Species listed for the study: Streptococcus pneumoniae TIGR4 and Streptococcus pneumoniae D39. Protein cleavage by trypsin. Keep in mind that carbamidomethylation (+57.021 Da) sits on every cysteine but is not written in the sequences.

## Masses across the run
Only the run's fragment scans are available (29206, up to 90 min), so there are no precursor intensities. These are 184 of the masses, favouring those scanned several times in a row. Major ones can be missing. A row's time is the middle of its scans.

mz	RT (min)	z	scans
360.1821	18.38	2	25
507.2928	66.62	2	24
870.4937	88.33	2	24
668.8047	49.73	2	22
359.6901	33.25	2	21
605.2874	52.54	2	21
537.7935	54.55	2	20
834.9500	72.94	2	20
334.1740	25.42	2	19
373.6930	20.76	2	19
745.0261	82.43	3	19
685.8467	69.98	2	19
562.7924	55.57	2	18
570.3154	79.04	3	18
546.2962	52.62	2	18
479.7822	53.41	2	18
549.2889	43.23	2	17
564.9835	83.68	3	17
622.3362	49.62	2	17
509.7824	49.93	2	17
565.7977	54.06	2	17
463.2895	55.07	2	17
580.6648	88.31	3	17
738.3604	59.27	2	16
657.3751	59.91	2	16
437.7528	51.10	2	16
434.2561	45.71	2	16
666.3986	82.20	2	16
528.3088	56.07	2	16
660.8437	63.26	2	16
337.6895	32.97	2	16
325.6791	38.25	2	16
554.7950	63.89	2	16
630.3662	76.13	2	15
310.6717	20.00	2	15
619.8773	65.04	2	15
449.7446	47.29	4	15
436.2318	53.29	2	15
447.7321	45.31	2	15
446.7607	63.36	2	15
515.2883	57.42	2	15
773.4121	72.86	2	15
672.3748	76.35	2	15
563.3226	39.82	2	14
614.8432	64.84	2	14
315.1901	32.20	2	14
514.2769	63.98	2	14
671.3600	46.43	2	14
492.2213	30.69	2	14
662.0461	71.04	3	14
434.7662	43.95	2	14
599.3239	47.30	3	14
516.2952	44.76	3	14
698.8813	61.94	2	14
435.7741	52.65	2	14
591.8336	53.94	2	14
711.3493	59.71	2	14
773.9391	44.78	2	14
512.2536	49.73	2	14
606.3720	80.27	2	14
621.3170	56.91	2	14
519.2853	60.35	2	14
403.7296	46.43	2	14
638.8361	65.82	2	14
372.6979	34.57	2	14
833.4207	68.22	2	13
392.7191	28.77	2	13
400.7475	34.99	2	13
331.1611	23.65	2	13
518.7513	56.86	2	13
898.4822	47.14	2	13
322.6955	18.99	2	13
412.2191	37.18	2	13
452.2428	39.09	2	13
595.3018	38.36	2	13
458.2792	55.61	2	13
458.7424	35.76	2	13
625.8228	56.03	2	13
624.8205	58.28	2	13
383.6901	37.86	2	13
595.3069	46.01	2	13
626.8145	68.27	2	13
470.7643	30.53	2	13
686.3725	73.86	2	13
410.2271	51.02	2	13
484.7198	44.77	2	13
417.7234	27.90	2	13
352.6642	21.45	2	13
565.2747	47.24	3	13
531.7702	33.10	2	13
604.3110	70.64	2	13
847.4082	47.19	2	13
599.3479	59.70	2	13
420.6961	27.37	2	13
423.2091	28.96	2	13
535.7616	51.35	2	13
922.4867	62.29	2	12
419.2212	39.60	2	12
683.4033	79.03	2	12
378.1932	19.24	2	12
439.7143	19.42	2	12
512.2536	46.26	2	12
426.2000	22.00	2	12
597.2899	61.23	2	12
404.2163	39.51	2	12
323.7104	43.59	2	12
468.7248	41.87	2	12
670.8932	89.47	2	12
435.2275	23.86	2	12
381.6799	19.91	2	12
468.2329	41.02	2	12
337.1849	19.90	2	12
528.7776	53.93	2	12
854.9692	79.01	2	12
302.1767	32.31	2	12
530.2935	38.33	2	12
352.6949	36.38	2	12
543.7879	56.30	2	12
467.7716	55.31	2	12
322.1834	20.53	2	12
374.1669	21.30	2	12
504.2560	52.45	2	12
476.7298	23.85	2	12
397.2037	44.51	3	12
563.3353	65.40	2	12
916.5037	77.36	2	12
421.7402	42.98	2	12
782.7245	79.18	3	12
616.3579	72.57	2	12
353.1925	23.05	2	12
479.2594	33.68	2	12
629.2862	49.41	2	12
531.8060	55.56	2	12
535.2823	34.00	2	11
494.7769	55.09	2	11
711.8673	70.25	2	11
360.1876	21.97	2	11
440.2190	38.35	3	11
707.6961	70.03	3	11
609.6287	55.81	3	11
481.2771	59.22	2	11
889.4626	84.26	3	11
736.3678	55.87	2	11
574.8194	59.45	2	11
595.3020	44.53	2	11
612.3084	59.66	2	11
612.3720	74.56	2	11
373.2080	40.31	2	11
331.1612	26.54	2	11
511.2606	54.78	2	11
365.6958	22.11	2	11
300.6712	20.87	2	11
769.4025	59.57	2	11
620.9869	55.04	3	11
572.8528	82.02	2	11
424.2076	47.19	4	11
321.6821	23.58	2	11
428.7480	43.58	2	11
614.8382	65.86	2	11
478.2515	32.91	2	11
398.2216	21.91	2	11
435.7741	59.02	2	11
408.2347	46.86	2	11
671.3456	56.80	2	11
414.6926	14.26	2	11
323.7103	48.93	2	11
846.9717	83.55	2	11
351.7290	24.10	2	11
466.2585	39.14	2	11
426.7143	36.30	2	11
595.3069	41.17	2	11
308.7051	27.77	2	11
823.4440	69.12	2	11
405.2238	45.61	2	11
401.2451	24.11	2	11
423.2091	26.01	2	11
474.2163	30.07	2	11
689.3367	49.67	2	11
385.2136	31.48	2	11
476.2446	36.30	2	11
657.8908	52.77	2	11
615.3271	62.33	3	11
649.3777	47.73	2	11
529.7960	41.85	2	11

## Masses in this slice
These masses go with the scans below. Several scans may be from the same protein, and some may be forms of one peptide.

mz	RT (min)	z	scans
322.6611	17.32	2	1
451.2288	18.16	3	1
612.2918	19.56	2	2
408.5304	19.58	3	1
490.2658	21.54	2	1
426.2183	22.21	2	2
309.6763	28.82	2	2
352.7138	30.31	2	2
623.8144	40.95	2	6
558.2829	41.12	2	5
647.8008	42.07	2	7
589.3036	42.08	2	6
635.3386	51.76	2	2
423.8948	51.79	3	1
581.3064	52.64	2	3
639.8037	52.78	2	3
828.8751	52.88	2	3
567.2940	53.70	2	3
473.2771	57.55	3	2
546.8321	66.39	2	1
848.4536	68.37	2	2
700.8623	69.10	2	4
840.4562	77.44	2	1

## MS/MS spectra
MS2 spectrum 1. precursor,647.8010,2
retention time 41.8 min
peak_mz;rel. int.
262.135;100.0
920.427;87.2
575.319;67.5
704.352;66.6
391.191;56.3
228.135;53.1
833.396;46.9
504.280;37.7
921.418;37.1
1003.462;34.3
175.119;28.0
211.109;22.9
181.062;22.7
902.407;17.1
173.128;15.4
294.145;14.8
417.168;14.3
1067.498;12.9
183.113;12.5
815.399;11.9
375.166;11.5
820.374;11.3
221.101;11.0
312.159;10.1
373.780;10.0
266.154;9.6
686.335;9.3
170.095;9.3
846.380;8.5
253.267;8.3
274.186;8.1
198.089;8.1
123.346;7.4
First choice: LNM(ox)SEEAIESR
Match confidence: 99%
Alternatives: -
Source protein: Protein translocase subunit SecA 1 (secA1, Q97PD6) (or a close relative)
Ions assigned: 175.119 -> y1+, 391.191 -> y3+, 504.280 -> y4+, 575.319 -> y5+, 704.352 -> y6+, 833.396 -> y7+, 920.427 -> y8+, 228.135 -> b2+, 375.166 -> b3+, 686.335 -> y6-H2O+, 815.399 -> y7-H2O+, 902.407 -> y8-H2O+, 1003.462 -> y9-CH4SO+, 211.109 -> b2-NH3+

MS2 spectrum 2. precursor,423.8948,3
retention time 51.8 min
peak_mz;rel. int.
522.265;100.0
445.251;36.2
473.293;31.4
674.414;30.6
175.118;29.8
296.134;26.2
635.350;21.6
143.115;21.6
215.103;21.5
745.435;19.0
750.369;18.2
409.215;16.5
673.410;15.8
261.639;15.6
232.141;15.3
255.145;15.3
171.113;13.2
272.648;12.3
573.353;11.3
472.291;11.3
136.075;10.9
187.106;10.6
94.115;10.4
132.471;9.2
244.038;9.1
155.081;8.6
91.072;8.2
First choice: GTHIYPGVNVGR
Match confidence: 90%
Alternatives: -
Source protein: Large ribosomal subunit protein bL27 (rpmA, Q04KI2)
Ions assigned: 175.118 -> y1+, 232.141 -> y2+, 445.251 -> y4+, 296.134 -> b3+, 409.215 -> b4+, 136.075 -> imm Y

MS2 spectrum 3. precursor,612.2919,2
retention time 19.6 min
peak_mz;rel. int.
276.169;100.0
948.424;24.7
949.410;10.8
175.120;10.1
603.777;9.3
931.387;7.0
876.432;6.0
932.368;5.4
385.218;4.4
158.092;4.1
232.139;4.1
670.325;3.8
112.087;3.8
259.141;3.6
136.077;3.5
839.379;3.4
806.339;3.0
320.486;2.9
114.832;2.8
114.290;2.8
First choice: RVEGNNYDTR
Match confidence: 90%
Alternatives: -
Source protein: Protein translocase subunit SecA 1 (secA1, Q97PD6) (or a close relative)
Ions assigned: 175.120 -> y1+, 276.169 -> y2+, 839.379 -> y7+, 385.218 -> b3+, 670.325 -> b6+, 948.424 -> b8+, 158.092 -> y1-NH3+, 259.141 -> y2-NH3+, 931.387 -> b8-NH3+, 603.777 -> precursor-NH3++, 112.087 -> imm R-NH3, 136.077 -> imm Y

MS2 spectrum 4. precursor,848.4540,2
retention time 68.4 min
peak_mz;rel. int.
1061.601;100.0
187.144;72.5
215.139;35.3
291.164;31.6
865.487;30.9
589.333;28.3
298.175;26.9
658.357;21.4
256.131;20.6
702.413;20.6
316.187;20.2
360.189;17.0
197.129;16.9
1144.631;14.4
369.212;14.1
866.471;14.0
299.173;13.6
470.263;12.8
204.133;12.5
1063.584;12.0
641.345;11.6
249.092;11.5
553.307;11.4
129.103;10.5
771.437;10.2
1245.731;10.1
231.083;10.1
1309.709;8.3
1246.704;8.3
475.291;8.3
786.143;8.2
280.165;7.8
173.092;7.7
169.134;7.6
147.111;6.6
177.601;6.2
First choice: TLTATM(ox)PVYLNALSGK
Match confidence: 99%
Alternatives: -
Source protein: Protein translocase subunit SecA 1 (secA1, Q97PD6) (or a close relative)
Ions assigned: 147.111 -> y1+, 204.133 -> y2+, 291.164 -> y3+, 475.291 -> y5+, 589.333 -> y6+, 702.413 -> y7+, 865.487 -> y8+, 1061.601 -> y10+, 215.139 -> b2+, 316.187 -> b3+, 129.103 -> y1-H2O+, 1144.631 -> y11-CH4SO+, 197.129 -> b2-H2O+, 298.175 -> b3-H2O+, 369.212 -> b4-H2O+, 470.263 -> b5-H2O+, 187.144 -> a2+, 173.092 -> int. TA, 249.092 -> int. TM(ox), 299.173 -> int. LNA, 360.189 -> int. PVY, 658.357 -> int. PVYLNA

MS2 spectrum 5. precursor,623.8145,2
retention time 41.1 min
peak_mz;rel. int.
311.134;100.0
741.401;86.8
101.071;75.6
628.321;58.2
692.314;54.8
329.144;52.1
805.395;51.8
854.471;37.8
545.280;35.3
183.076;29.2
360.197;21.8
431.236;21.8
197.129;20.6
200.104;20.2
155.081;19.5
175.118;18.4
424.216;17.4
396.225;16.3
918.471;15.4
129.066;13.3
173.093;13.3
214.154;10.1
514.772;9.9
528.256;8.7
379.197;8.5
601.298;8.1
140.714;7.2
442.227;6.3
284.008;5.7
First choice: EAQIIM(ox)NAGQR
Match confidence: 99%
Alternatives: -
Source protein: Protein translocase subunit SecA 1 (secA1, Q97PD6) (or a close relative)
Ions assigned: 175.118 -> y1+, 360.197 -> y3+, 431.236 -> y4+, 545.280 -> y5+, 692.314 -> y6+, 805.395 -> y7+, 918.471 -> y8+, 329.144 -> b3+, 442.227 -> b4+, 528.256 -> y5-NH3+, 741.401 -> y7-CH4SO+, 183.076 -> b2-H2O+, 311.134 -> b3-H2O+, 424.216 -> b4-H2O+, 173.093 -> a2+, 129.066 -> int. AG, 200.104 -> int. AQ, 101.071 -> imm Q

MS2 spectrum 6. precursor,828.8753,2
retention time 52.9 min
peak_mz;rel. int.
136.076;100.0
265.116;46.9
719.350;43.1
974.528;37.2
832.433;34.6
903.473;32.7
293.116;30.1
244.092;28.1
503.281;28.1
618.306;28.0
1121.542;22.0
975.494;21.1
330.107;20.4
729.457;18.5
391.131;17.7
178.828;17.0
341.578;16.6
First choice: YEDQM(ox)AALTDDQLK
Match confidence: 99%
Alternatives: -
Source protein: Protein translocase subunit SecA 1 (secA1, Q97PD6) (or a close relative)
Ions assigned: 503.281 -> y4+, 618.306 -> y5+, 719.350 -> y6+, 832.433 -> y7+, 903.473 -> y8+, 974.528 -> y9+, 1121.542 -> y10+, 293.116 -> b2+, 265.116 -> a2+, 244.092 -> int. DQ, 136.076 -> imm Y

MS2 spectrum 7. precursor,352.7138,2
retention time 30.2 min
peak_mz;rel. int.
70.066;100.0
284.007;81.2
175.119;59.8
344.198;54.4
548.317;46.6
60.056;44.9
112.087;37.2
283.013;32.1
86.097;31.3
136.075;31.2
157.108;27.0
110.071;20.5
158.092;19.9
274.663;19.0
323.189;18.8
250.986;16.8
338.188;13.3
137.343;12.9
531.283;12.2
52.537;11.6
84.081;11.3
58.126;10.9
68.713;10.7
First choice: none found

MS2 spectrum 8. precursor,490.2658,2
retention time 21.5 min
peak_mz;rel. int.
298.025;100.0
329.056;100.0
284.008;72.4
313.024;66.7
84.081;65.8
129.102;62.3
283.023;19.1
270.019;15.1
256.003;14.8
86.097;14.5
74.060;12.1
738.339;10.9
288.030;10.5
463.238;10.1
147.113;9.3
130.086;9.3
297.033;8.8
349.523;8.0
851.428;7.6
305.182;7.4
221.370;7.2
First choice: KLSGMTGTGK
Match confidence: 80%
Alternatives: KISGMTGTGK (10%)
Source protein: Protein translocase subunit SecA 1 (secA1, Q97PD6) (or a close relative)
Ions assigned (best match): 147.113 -> y1+, 305.182 -> y3+, 738.339 -> y8+, 851.428 -> y9+, 129.102 -> y1-H2O+, 130.086 -> y1-NH3+, 74.060 -> imm T, 84.081 -> imm K-NH3, 86.097 -> imm L/I

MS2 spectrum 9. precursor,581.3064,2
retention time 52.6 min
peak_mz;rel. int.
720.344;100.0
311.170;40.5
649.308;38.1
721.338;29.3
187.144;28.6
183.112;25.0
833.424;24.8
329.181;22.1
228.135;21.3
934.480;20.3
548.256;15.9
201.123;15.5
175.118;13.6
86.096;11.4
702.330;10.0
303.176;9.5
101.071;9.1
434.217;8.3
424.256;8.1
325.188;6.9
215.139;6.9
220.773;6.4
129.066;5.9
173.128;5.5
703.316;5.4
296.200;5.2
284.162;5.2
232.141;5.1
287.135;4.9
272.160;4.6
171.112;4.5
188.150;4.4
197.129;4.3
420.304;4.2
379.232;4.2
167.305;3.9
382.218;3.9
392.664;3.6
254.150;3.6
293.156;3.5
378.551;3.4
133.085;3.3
First choice: GAVTIATNMAGR
Match confidence: 99%
Alternatives: -
Source protein: Protein translocase subunit SecA 1 (secA1, Q97PD6) (or a close relative)
Ions assigned: 175.118 -> y1+, 232.141 -> y2+, 303.176 -> y3+, 434.217 -> y4+, 548.256 -> y5+, 649.308 -> y6+, 720.344 -> y7+, 833.424 -> y8+, 934.480 -> y9+, 129.066 -> b2+, 228.135 -> b3+, 329.181 -> b4+, 702.330 -> y7-H2O+, 703.316 -> y7-NH3+, 311.170 -> b4-H2O+, 424.256 -> b5-H2O+, 101.071 -> a2+, 171.112 -> int. AV, 173.128 -> int. VT-CO, 183.112 -> int. VT-H2O, 187.144 -> int. TI-CO, 197.129 -> int. TI-H2O, 201.123 -> int. VT, 215.139 -> int. TI, 254.150 -> int. AVT-H2O, 272.160 -> int. AVT, 287.135 -> int. ATN, 86.096 -> imm L/I

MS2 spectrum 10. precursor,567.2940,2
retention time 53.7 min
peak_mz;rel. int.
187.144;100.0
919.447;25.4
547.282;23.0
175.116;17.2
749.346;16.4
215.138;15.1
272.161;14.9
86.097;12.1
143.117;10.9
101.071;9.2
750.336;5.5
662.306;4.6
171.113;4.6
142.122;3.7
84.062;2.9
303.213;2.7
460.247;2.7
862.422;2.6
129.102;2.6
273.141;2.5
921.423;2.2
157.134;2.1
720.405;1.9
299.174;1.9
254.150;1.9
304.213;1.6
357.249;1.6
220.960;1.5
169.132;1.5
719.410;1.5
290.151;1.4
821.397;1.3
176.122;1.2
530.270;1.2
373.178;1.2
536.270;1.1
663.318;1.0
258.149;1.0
First choice: TIGLSDSGIDR
Match confidence: 99%
Alternatives: -
Source protein: Protein translocase subunit SecA 1 (secA1, Q97PD6) (or a close relative)
Ions assigned: 175.116 -> y1+, 290.151 -> y2+, 460.247 -> y4+, 547.282 -> y5+, 662.306 -> y6+, 749.346 -> y7+, 862.422 -> y8+, 919.447 -> y9+, 215.138 -> b2+, 272.161 -> b3+, 254.150 -> b3-H2O+, 187.144 -> a2+, 143.117 -> int. IG-CO, 171.113 -> int. IG, 86.097 -> imm L/I

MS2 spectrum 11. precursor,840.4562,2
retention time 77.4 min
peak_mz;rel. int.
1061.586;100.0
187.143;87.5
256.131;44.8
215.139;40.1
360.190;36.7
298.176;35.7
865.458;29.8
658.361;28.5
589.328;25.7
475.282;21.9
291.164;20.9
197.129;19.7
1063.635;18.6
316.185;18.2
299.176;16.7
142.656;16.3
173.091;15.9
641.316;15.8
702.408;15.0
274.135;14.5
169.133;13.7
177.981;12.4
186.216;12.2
Compared with scan 4, this peptide measures about 16.00 Da lighter. The peaks in common include that scan's b2+, b3+, y3+, y5+, y6+, y7+ and y10+.
First choice: TLTATMPVYLNALSGK
Match confidence: 90%
Alternatives: -
Source protein: Protein translocase subunit SecA 1 (secA1, Q97PD6) (or a close relative)
Ions assigned: 291.164 -> y3+, 475.282 -> y5+, 589.328 -> y6+, 702.408 -> y7+, 865.458 -> y8+, 1061.586 -> y10+, 215.139 -> b2+, 316.185 -> b3+, 274.135 -> y3-NH3+, 197.129 -> b2-H2O+, 298.176 -> b3-H2O+, 187.143 -> a2+, 173.091 -> int. TA, 360.190 -> int. PVY

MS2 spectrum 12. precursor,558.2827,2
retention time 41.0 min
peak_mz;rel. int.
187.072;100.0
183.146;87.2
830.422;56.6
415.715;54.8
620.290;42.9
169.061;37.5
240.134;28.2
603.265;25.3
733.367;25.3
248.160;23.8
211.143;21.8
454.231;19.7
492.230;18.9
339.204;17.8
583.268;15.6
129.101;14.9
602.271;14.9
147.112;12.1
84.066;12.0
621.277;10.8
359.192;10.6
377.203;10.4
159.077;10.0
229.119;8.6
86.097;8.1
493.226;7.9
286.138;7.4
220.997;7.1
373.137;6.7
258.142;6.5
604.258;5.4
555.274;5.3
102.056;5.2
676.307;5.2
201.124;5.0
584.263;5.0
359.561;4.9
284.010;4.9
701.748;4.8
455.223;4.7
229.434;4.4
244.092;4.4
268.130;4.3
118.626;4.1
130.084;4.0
First choice: EGVPIQDETK
Match confidence: 99%
Alternatives: -
Source protein: Protein translocase subunit SecA 1 (secA1, Q97PD6) (or a close relative)
Ions assigned: 147.112 -> y1+, 248.160 -> y2+, 377.203 -> y3+, 492.230 -> y4+, 620.290 -> y5+, 733.367 -> y6+, 830.422 -> y7+, 415.715 -> y7++, 187.072 -> b2+, 286.138 -> b3+, 129.101 -> y1-H2O+, 130.084 -> y1-NH3+, 359.192 -> y3-H2O+, 602.271 -> y5-H2O+, 603.265 -> y5-NH3+, 169.061 -> b2-H2O+, 268.130 -> b3-H2O+, 102.056 -> a1+, 159.077 -> a2+, 258.142 -> a3+, 211.143 -> int. PI, 244.092 -> int. QD, 339.204 -> int. PIQ, 454.231 -> int. PIQD, 583.268 -> int. PIQDE, 86.097 -> imm L/I

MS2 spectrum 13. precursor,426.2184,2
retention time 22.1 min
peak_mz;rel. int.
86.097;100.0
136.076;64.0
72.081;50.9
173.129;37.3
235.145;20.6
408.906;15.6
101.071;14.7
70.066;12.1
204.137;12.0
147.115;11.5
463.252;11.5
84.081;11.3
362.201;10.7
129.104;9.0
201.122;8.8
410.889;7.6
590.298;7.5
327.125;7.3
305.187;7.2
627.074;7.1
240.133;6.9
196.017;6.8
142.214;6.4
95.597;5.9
First choice: LSGMTGTGK
Match confidence: 90%
Alternatives: ISGMTGTGK (10%)
Source protein: Protein translocase subunit SecA 1 (secA1, Q97PD6) (or a close relative)
Ions assigned (best match): 147.115 -> y1+, 204.137 -> y2+, 305.187 -> y3+, 362.201 -> y4+, 463.252 -> y5+, 201.122 -> b2+, 129.104 -> y1-H2O+, 240.133 -> b3-H2O+, 173.129 -> a2+, 84.081 -> imm K-NH3, 86.097 -> imm L/I

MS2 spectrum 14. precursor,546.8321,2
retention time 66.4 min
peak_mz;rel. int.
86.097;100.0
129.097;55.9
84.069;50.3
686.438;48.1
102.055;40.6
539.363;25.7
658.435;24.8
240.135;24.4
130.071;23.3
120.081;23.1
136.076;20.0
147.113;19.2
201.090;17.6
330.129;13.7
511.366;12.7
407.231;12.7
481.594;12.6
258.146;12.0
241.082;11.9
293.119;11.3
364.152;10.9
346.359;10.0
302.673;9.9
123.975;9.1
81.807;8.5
First choice: RVLGLFPYK
Match confidence: 90%
Alternatives: -
Source protein: Protein translocase subunit SecA 1 (secA1, Q97PD6) (or a close relative)
Ions assigned: 147.113 -> y1+, 407.231 -> y3+, 539.363 -> b5+, 686.438 -> b6+, 86.097 -> imm L/I, 120.081 -> imm F, 136.076 -> imm Y

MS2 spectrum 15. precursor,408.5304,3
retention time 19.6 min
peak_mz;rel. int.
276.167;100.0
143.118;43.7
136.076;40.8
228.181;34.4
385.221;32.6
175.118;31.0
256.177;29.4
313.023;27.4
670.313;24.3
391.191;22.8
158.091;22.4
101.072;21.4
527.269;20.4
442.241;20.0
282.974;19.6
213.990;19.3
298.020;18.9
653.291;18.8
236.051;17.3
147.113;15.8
The same neutral mass as scan 3, at another charge and at about the same time. The peaks in common include that scan's b3+, y1+ and y2+.
First choice: RVEGNNYDTR
Match confidence: 99%
Alternatives: -
Source protein: Protein translocase subunit SecA 1 (secA1, Q97PD6) (or a close relative)
Ions assigned: 175.118 -> y1+, 276.167 -> y2+, 391.191 -> y3+, 256.177 -> b2+, 385.221 -> b3+, 442.241 -> b4+, 158.091 -> y1-NH3+, 653.291 -> b6-NH3+, 228.181 -> a2+, 136.076 -> imm Y

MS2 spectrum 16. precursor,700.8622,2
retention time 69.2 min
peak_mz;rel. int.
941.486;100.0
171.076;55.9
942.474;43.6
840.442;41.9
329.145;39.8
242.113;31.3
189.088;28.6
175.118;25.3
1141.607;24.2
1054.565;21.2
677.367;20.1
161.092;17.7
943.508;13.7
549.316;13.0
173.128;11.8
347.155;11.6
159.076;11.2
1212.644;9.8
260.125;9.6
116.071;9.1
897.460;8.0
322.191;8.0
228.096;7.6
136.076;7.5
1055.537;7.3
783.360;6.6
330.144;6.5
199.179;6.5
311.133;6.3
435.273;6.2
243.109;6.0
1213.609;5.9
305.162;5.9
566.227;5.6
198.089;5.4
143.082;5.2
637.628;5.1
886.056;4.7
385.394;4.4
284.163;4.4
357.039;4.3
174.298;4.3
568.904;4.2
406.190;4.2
First choice: TSASITYQNLFR
Match confidence: 99%
Alternatives: -
Source protein: Protein translocase subunit SecA 1 (secA1, Q97PD6) (or a close relative)
Ions assigned: 175.118 -> y1+, 322.191 -> y2+, 435.273 -> y3+, 549.316 -> y4+, 677.367 -> y5+, 840.442 -> y6+, 941.486 -> y7+, 1054.565 -> y8+, 1141.607 -> y9+, 1212.644 -> y10+, 189.088 -> b2+, 260.125 -> b3+, 347.155 -> b4+, 305.162 -> y2-NH3+, 171.076 -> b2-H2O+, 242.113 -> b3-H2O+, 329.145 -> b4-H2O+, 161.092 -> a2+, 159.076 -> int. SA, 243.109 -> int. QN, 136.076 -> imm Y

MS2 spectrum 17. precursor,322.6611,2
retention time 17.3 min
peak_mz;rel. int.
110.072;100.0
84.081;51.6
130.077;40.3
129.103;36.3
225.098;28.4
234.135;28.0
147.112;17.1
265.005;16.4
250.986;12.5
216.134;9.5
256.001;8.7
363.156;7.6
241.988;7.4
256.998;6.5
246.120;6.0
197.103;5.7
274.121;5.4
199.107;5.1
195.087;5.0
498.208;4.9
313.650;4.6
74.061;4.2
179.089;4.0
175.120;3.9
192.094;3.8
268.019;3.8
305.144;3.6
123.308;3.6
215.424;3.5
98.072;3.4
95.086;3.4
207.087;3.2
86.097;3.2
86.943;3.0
First choice: unassigned

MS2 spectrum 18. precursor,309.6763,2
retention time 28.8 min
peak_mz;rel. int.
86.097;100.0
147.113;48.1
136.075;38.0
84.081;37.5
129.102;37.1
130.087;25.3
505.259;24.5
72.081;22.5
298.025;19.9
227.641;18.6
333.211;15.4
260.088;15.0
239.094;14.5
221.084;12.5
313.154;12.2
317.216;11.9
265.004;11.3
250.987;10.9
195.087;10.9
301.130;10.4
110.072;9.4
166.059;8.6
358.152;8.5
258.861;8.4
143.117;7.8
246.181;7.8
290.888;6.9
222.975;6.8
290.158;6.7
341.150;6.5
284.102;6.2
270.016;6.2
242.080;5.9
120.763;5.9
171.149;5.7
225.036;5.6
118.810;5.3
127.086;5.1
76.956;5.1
First choice: no peptide assigned

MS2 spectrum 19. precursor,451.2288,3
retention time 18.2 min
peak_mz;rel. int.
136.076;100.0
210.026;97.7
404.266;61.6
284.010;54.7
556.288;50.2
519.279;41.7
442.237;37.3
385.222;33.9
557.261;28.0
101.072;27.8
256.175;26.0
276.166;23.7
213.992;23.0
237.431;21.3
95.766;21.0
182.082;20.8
Against scan 15, the neutral mass is about 128.10 Da heavier. Recurring here: that scan's b2+, b3+ and b4+. Moved by the same mass: that scan's y2+ to 404.266 (y3+ here), y3+ to 519.279 (y4+ here).
First choice: RVEGNNYDTRK
Match confidence: 99%
Alternatives: -
Source protein: Protein translocase subunit SecA 1 (secA1, Q97PD6) (or a close relative)
Ions assigned: 404.266 -> y3+, 519.279 -> y4+, 256.175 -> b2+, 385.222 -> b3+, 442.237 -> b4+, 556.288 -> b5+, 136.076 -> imm Y

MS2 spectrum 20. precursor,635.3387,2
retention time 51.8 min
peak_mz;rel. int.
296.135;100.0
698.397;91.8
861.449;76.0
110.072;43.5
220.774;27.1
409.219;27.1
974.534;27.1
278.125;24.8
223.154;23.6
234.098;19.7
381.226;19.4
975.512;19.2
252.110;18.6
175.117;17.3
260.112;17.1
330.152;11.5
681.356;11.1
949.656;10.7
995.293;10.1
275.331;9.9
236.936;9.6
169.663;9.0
Same neutral mass as scan 2, at another charge and at about the same time. Recurring here: that scan's b3+, b4+ and y1+.
First choice: GTHIYPGVNVGR
Match confidence: 90%
Alternatives: -
Source protein: Large ribosomal subunit protein bL27 (rpmA, Q04KI2)
Ions assigned: 175.117 -> y1+, 698.397 -> y7+, 861.449 -> y8+, 974.534 -> y9+, 296.135 -> b3+, 409.219 -> b4+, 681.356 -> y7-NH3+, 278.125 -> b3-H2O+, 110.072 -> imm H

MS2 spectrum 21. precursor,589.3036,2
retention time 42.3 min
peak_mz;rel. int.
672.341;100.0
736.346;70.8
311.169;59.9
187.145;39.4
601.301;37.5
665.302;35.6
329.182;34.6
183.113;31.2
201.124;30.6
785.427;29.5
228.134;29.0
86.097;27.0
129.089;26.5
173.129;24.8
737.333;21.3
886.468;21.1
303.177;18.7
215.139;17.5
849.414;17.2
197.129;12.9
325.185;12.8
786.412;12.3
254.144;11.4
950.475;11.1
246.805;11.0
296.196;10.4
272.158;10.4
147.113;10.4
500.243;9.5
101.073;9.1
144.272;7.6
Relative to scan 9, this peptide measures about 15.99 Da heavier. Shared peaks include that scan's b3+, b4+ and y3+. Shifted by that mass: that scan's y6+ to 665.302, y7+ to 736.346, y8+ to 849.414, y9+ to 950.475.
First choice: GAVTIATNM(ox)AGR
Match confidence: 90%
Alternatives: -
Source protein: Protein translocase subunit SecA 1 (secA1, Q97PD6) (or a close relative)
Ions assigned: 303.177 -> y3+, 665.302 -> y6+, 736.346 -> y7+, 849.414 -> y8+, 950.475 -> y9+, 228.134 -> b3+, 329.182 -> b4+, 601.301 -> y6-CH4SO+, 672.341 -> y7-CH4SO+, 785.427 -> y8-CH4SO+, 886.468 -> y9-CH4SO+, 311.169 -> b4-H2O+, 101.073 -> a2+, 272.158 -> int. AVT, 86.097 -> imm L/I

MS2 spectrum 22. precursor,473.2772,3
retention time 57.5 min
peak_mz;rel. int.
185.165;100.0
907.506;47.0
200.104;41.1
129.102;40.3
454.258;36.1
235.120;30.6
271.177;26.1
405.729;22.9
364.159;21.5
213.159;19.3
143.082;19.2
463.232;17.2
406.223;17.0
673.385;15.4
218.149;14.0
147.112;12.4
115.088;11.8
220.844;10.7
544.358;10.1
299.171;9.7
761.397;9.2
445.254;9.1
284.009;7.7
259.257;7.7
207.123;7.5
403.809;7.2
First choice: LVAAGVPHEVLNAK
Match confidence: 90%
Alternatives: -
Source protein: Protein translocase subunit SecA 1 (secA1, Q97PD6) (or a close relative)
Ions assigned: 147.112 -> y1+, 218.149 -> y2+, 673.385 -> y6+, 405.729 -> y7++, 907.506 -> y8+, 454.258 -> y8++, 213.159 -> b2+, 129.102 -> y1-H2O+, 445.254 -> y8-H2O++, 185.165 -> a2+, 115.088 -> int. AA-CO, 143.082 -> int. AA, 200.104 -> int. AAG, 207.123 -> int. PH-CO, 235.120 -> int. PH, 299.171 -> int. LNA, 364.159 -> int. PHE, 463.232 -> int. VPHE

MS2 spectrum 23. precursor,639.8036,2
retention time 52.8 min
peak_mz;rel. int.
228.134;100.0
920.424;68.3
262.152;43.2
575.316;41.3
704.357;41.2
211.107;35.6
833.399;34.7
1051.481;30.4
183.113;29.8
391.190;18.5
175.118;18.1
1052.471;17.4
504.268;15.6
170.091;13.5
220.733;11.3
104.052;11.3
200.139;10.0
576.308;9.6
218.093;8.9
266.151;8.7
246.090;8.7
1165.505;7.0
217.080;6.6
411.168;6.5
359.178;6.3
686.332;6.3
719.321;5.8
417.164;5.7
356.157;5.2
Against scan 1, this peptide measures about 15.99 Da lighter. Recurring here: that scan's b2+, y1+, y3+, y4+, y5+, y6+, y7+ and y8+. Shifted by that mass: scan 1's b3+ to 359.178.
First choice: LNMSEEAIESR
Match confidence: 99%
Alternatives: -
Source protein: Protein translocase subunit SecA 1 (secA1, Q97PD6) (or a close relative)
Ions assigned: 175.118 -> y1+, 262.152 -> y2+, 391.190 -> y3+, 504.268 -> y4+, 575.316 -> y5+, 704.357 -> y6+, 833.399 -> y7+, 920.424 -> y8+, 1051.481 -> y9+, 1165.505 -> y10+, 228.134 -> b2+, 359.178 -> b3+, 211.107 -> b2-NH3+, 200.139 -> a2+, 217.080 -> int. SE, 246.090 -> int. NM, 417.164 -> int. SEEA, 104.052 -> imm M

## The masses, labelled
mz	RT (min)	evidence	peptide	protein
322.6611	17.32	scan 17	unknown	-
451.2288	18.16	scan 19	RVEGNNYDTRK	secA1 (or a close relative)
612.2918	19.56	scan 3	RVEGNNYDTR	secA1 (or a close relative)
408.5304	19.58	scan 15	RVEGNNYDTR	secA1 (or a close relative)
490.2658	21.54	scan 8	KLSGMTGTGK (I or L uncertain)	secA1 (or a close relative)
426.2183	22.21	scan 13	LSGMTGTGK	secA1 (or a close relative)
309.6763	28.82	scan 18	unknown	-
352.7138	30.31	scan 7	unknown	-
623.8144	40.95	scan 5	EAQIIM(ox)NAGQR	secA1 (or a close relative)
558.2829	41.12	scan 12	EGVPIQDETK	secA1 (or a close relative)
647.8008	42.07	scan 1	LNM(ox)SEEAIESR	secA1 (or a close relative)
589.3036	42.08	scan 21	GAVTIATNM(ox)AGR	secA1 (or a close relative)
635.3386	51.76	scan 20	GTHIYPGVNVGR	rpmA
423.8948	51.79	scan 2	GTHIYPGVNVGR	rpmA
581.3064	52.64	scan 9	GAVTIATNMAGR	secA1 (or a close relative)
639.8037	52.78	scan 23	LNMSEEAIESR	secA1 (or a close relative)
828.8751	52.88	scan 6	YEDQM(ox)AALTDDQLK	secA1 (or a close relative)
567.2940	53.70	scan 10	TIGLSDSGIDR	secA1 (or a close relative)
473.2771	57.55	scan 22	LVAAGVPHEVLNAK	secA1 (or a close relative)
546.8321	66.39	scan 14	RVLGLFPYK	secA1 (or a close relative)
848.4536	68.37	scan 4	TLTATM(ox)PVYLNALSGK	secA1 (or a close relative)
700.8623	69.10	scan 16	TSASITYQNLFR	secA1 (or a close relative)
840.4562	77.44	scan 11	TLTATMPVYLNALSGK	secA1 (or a close relative)

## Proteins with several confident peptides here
- Scans 1, 3, 4, 5, 6, 8, 9, 10, 11, 12, 13, 14, 15, 16, 19, 21, 22 and 23: 14 peptides of Protein translocase subunit SecA 1 (secA1, Q97PD6). These scans cover residues 29-42, 75-83, 107-122, 258-268, 342-363, 367-376, 450-463, 468-490, 562-572 and 584-594 of its 837 residues. Each could also come from a close relative.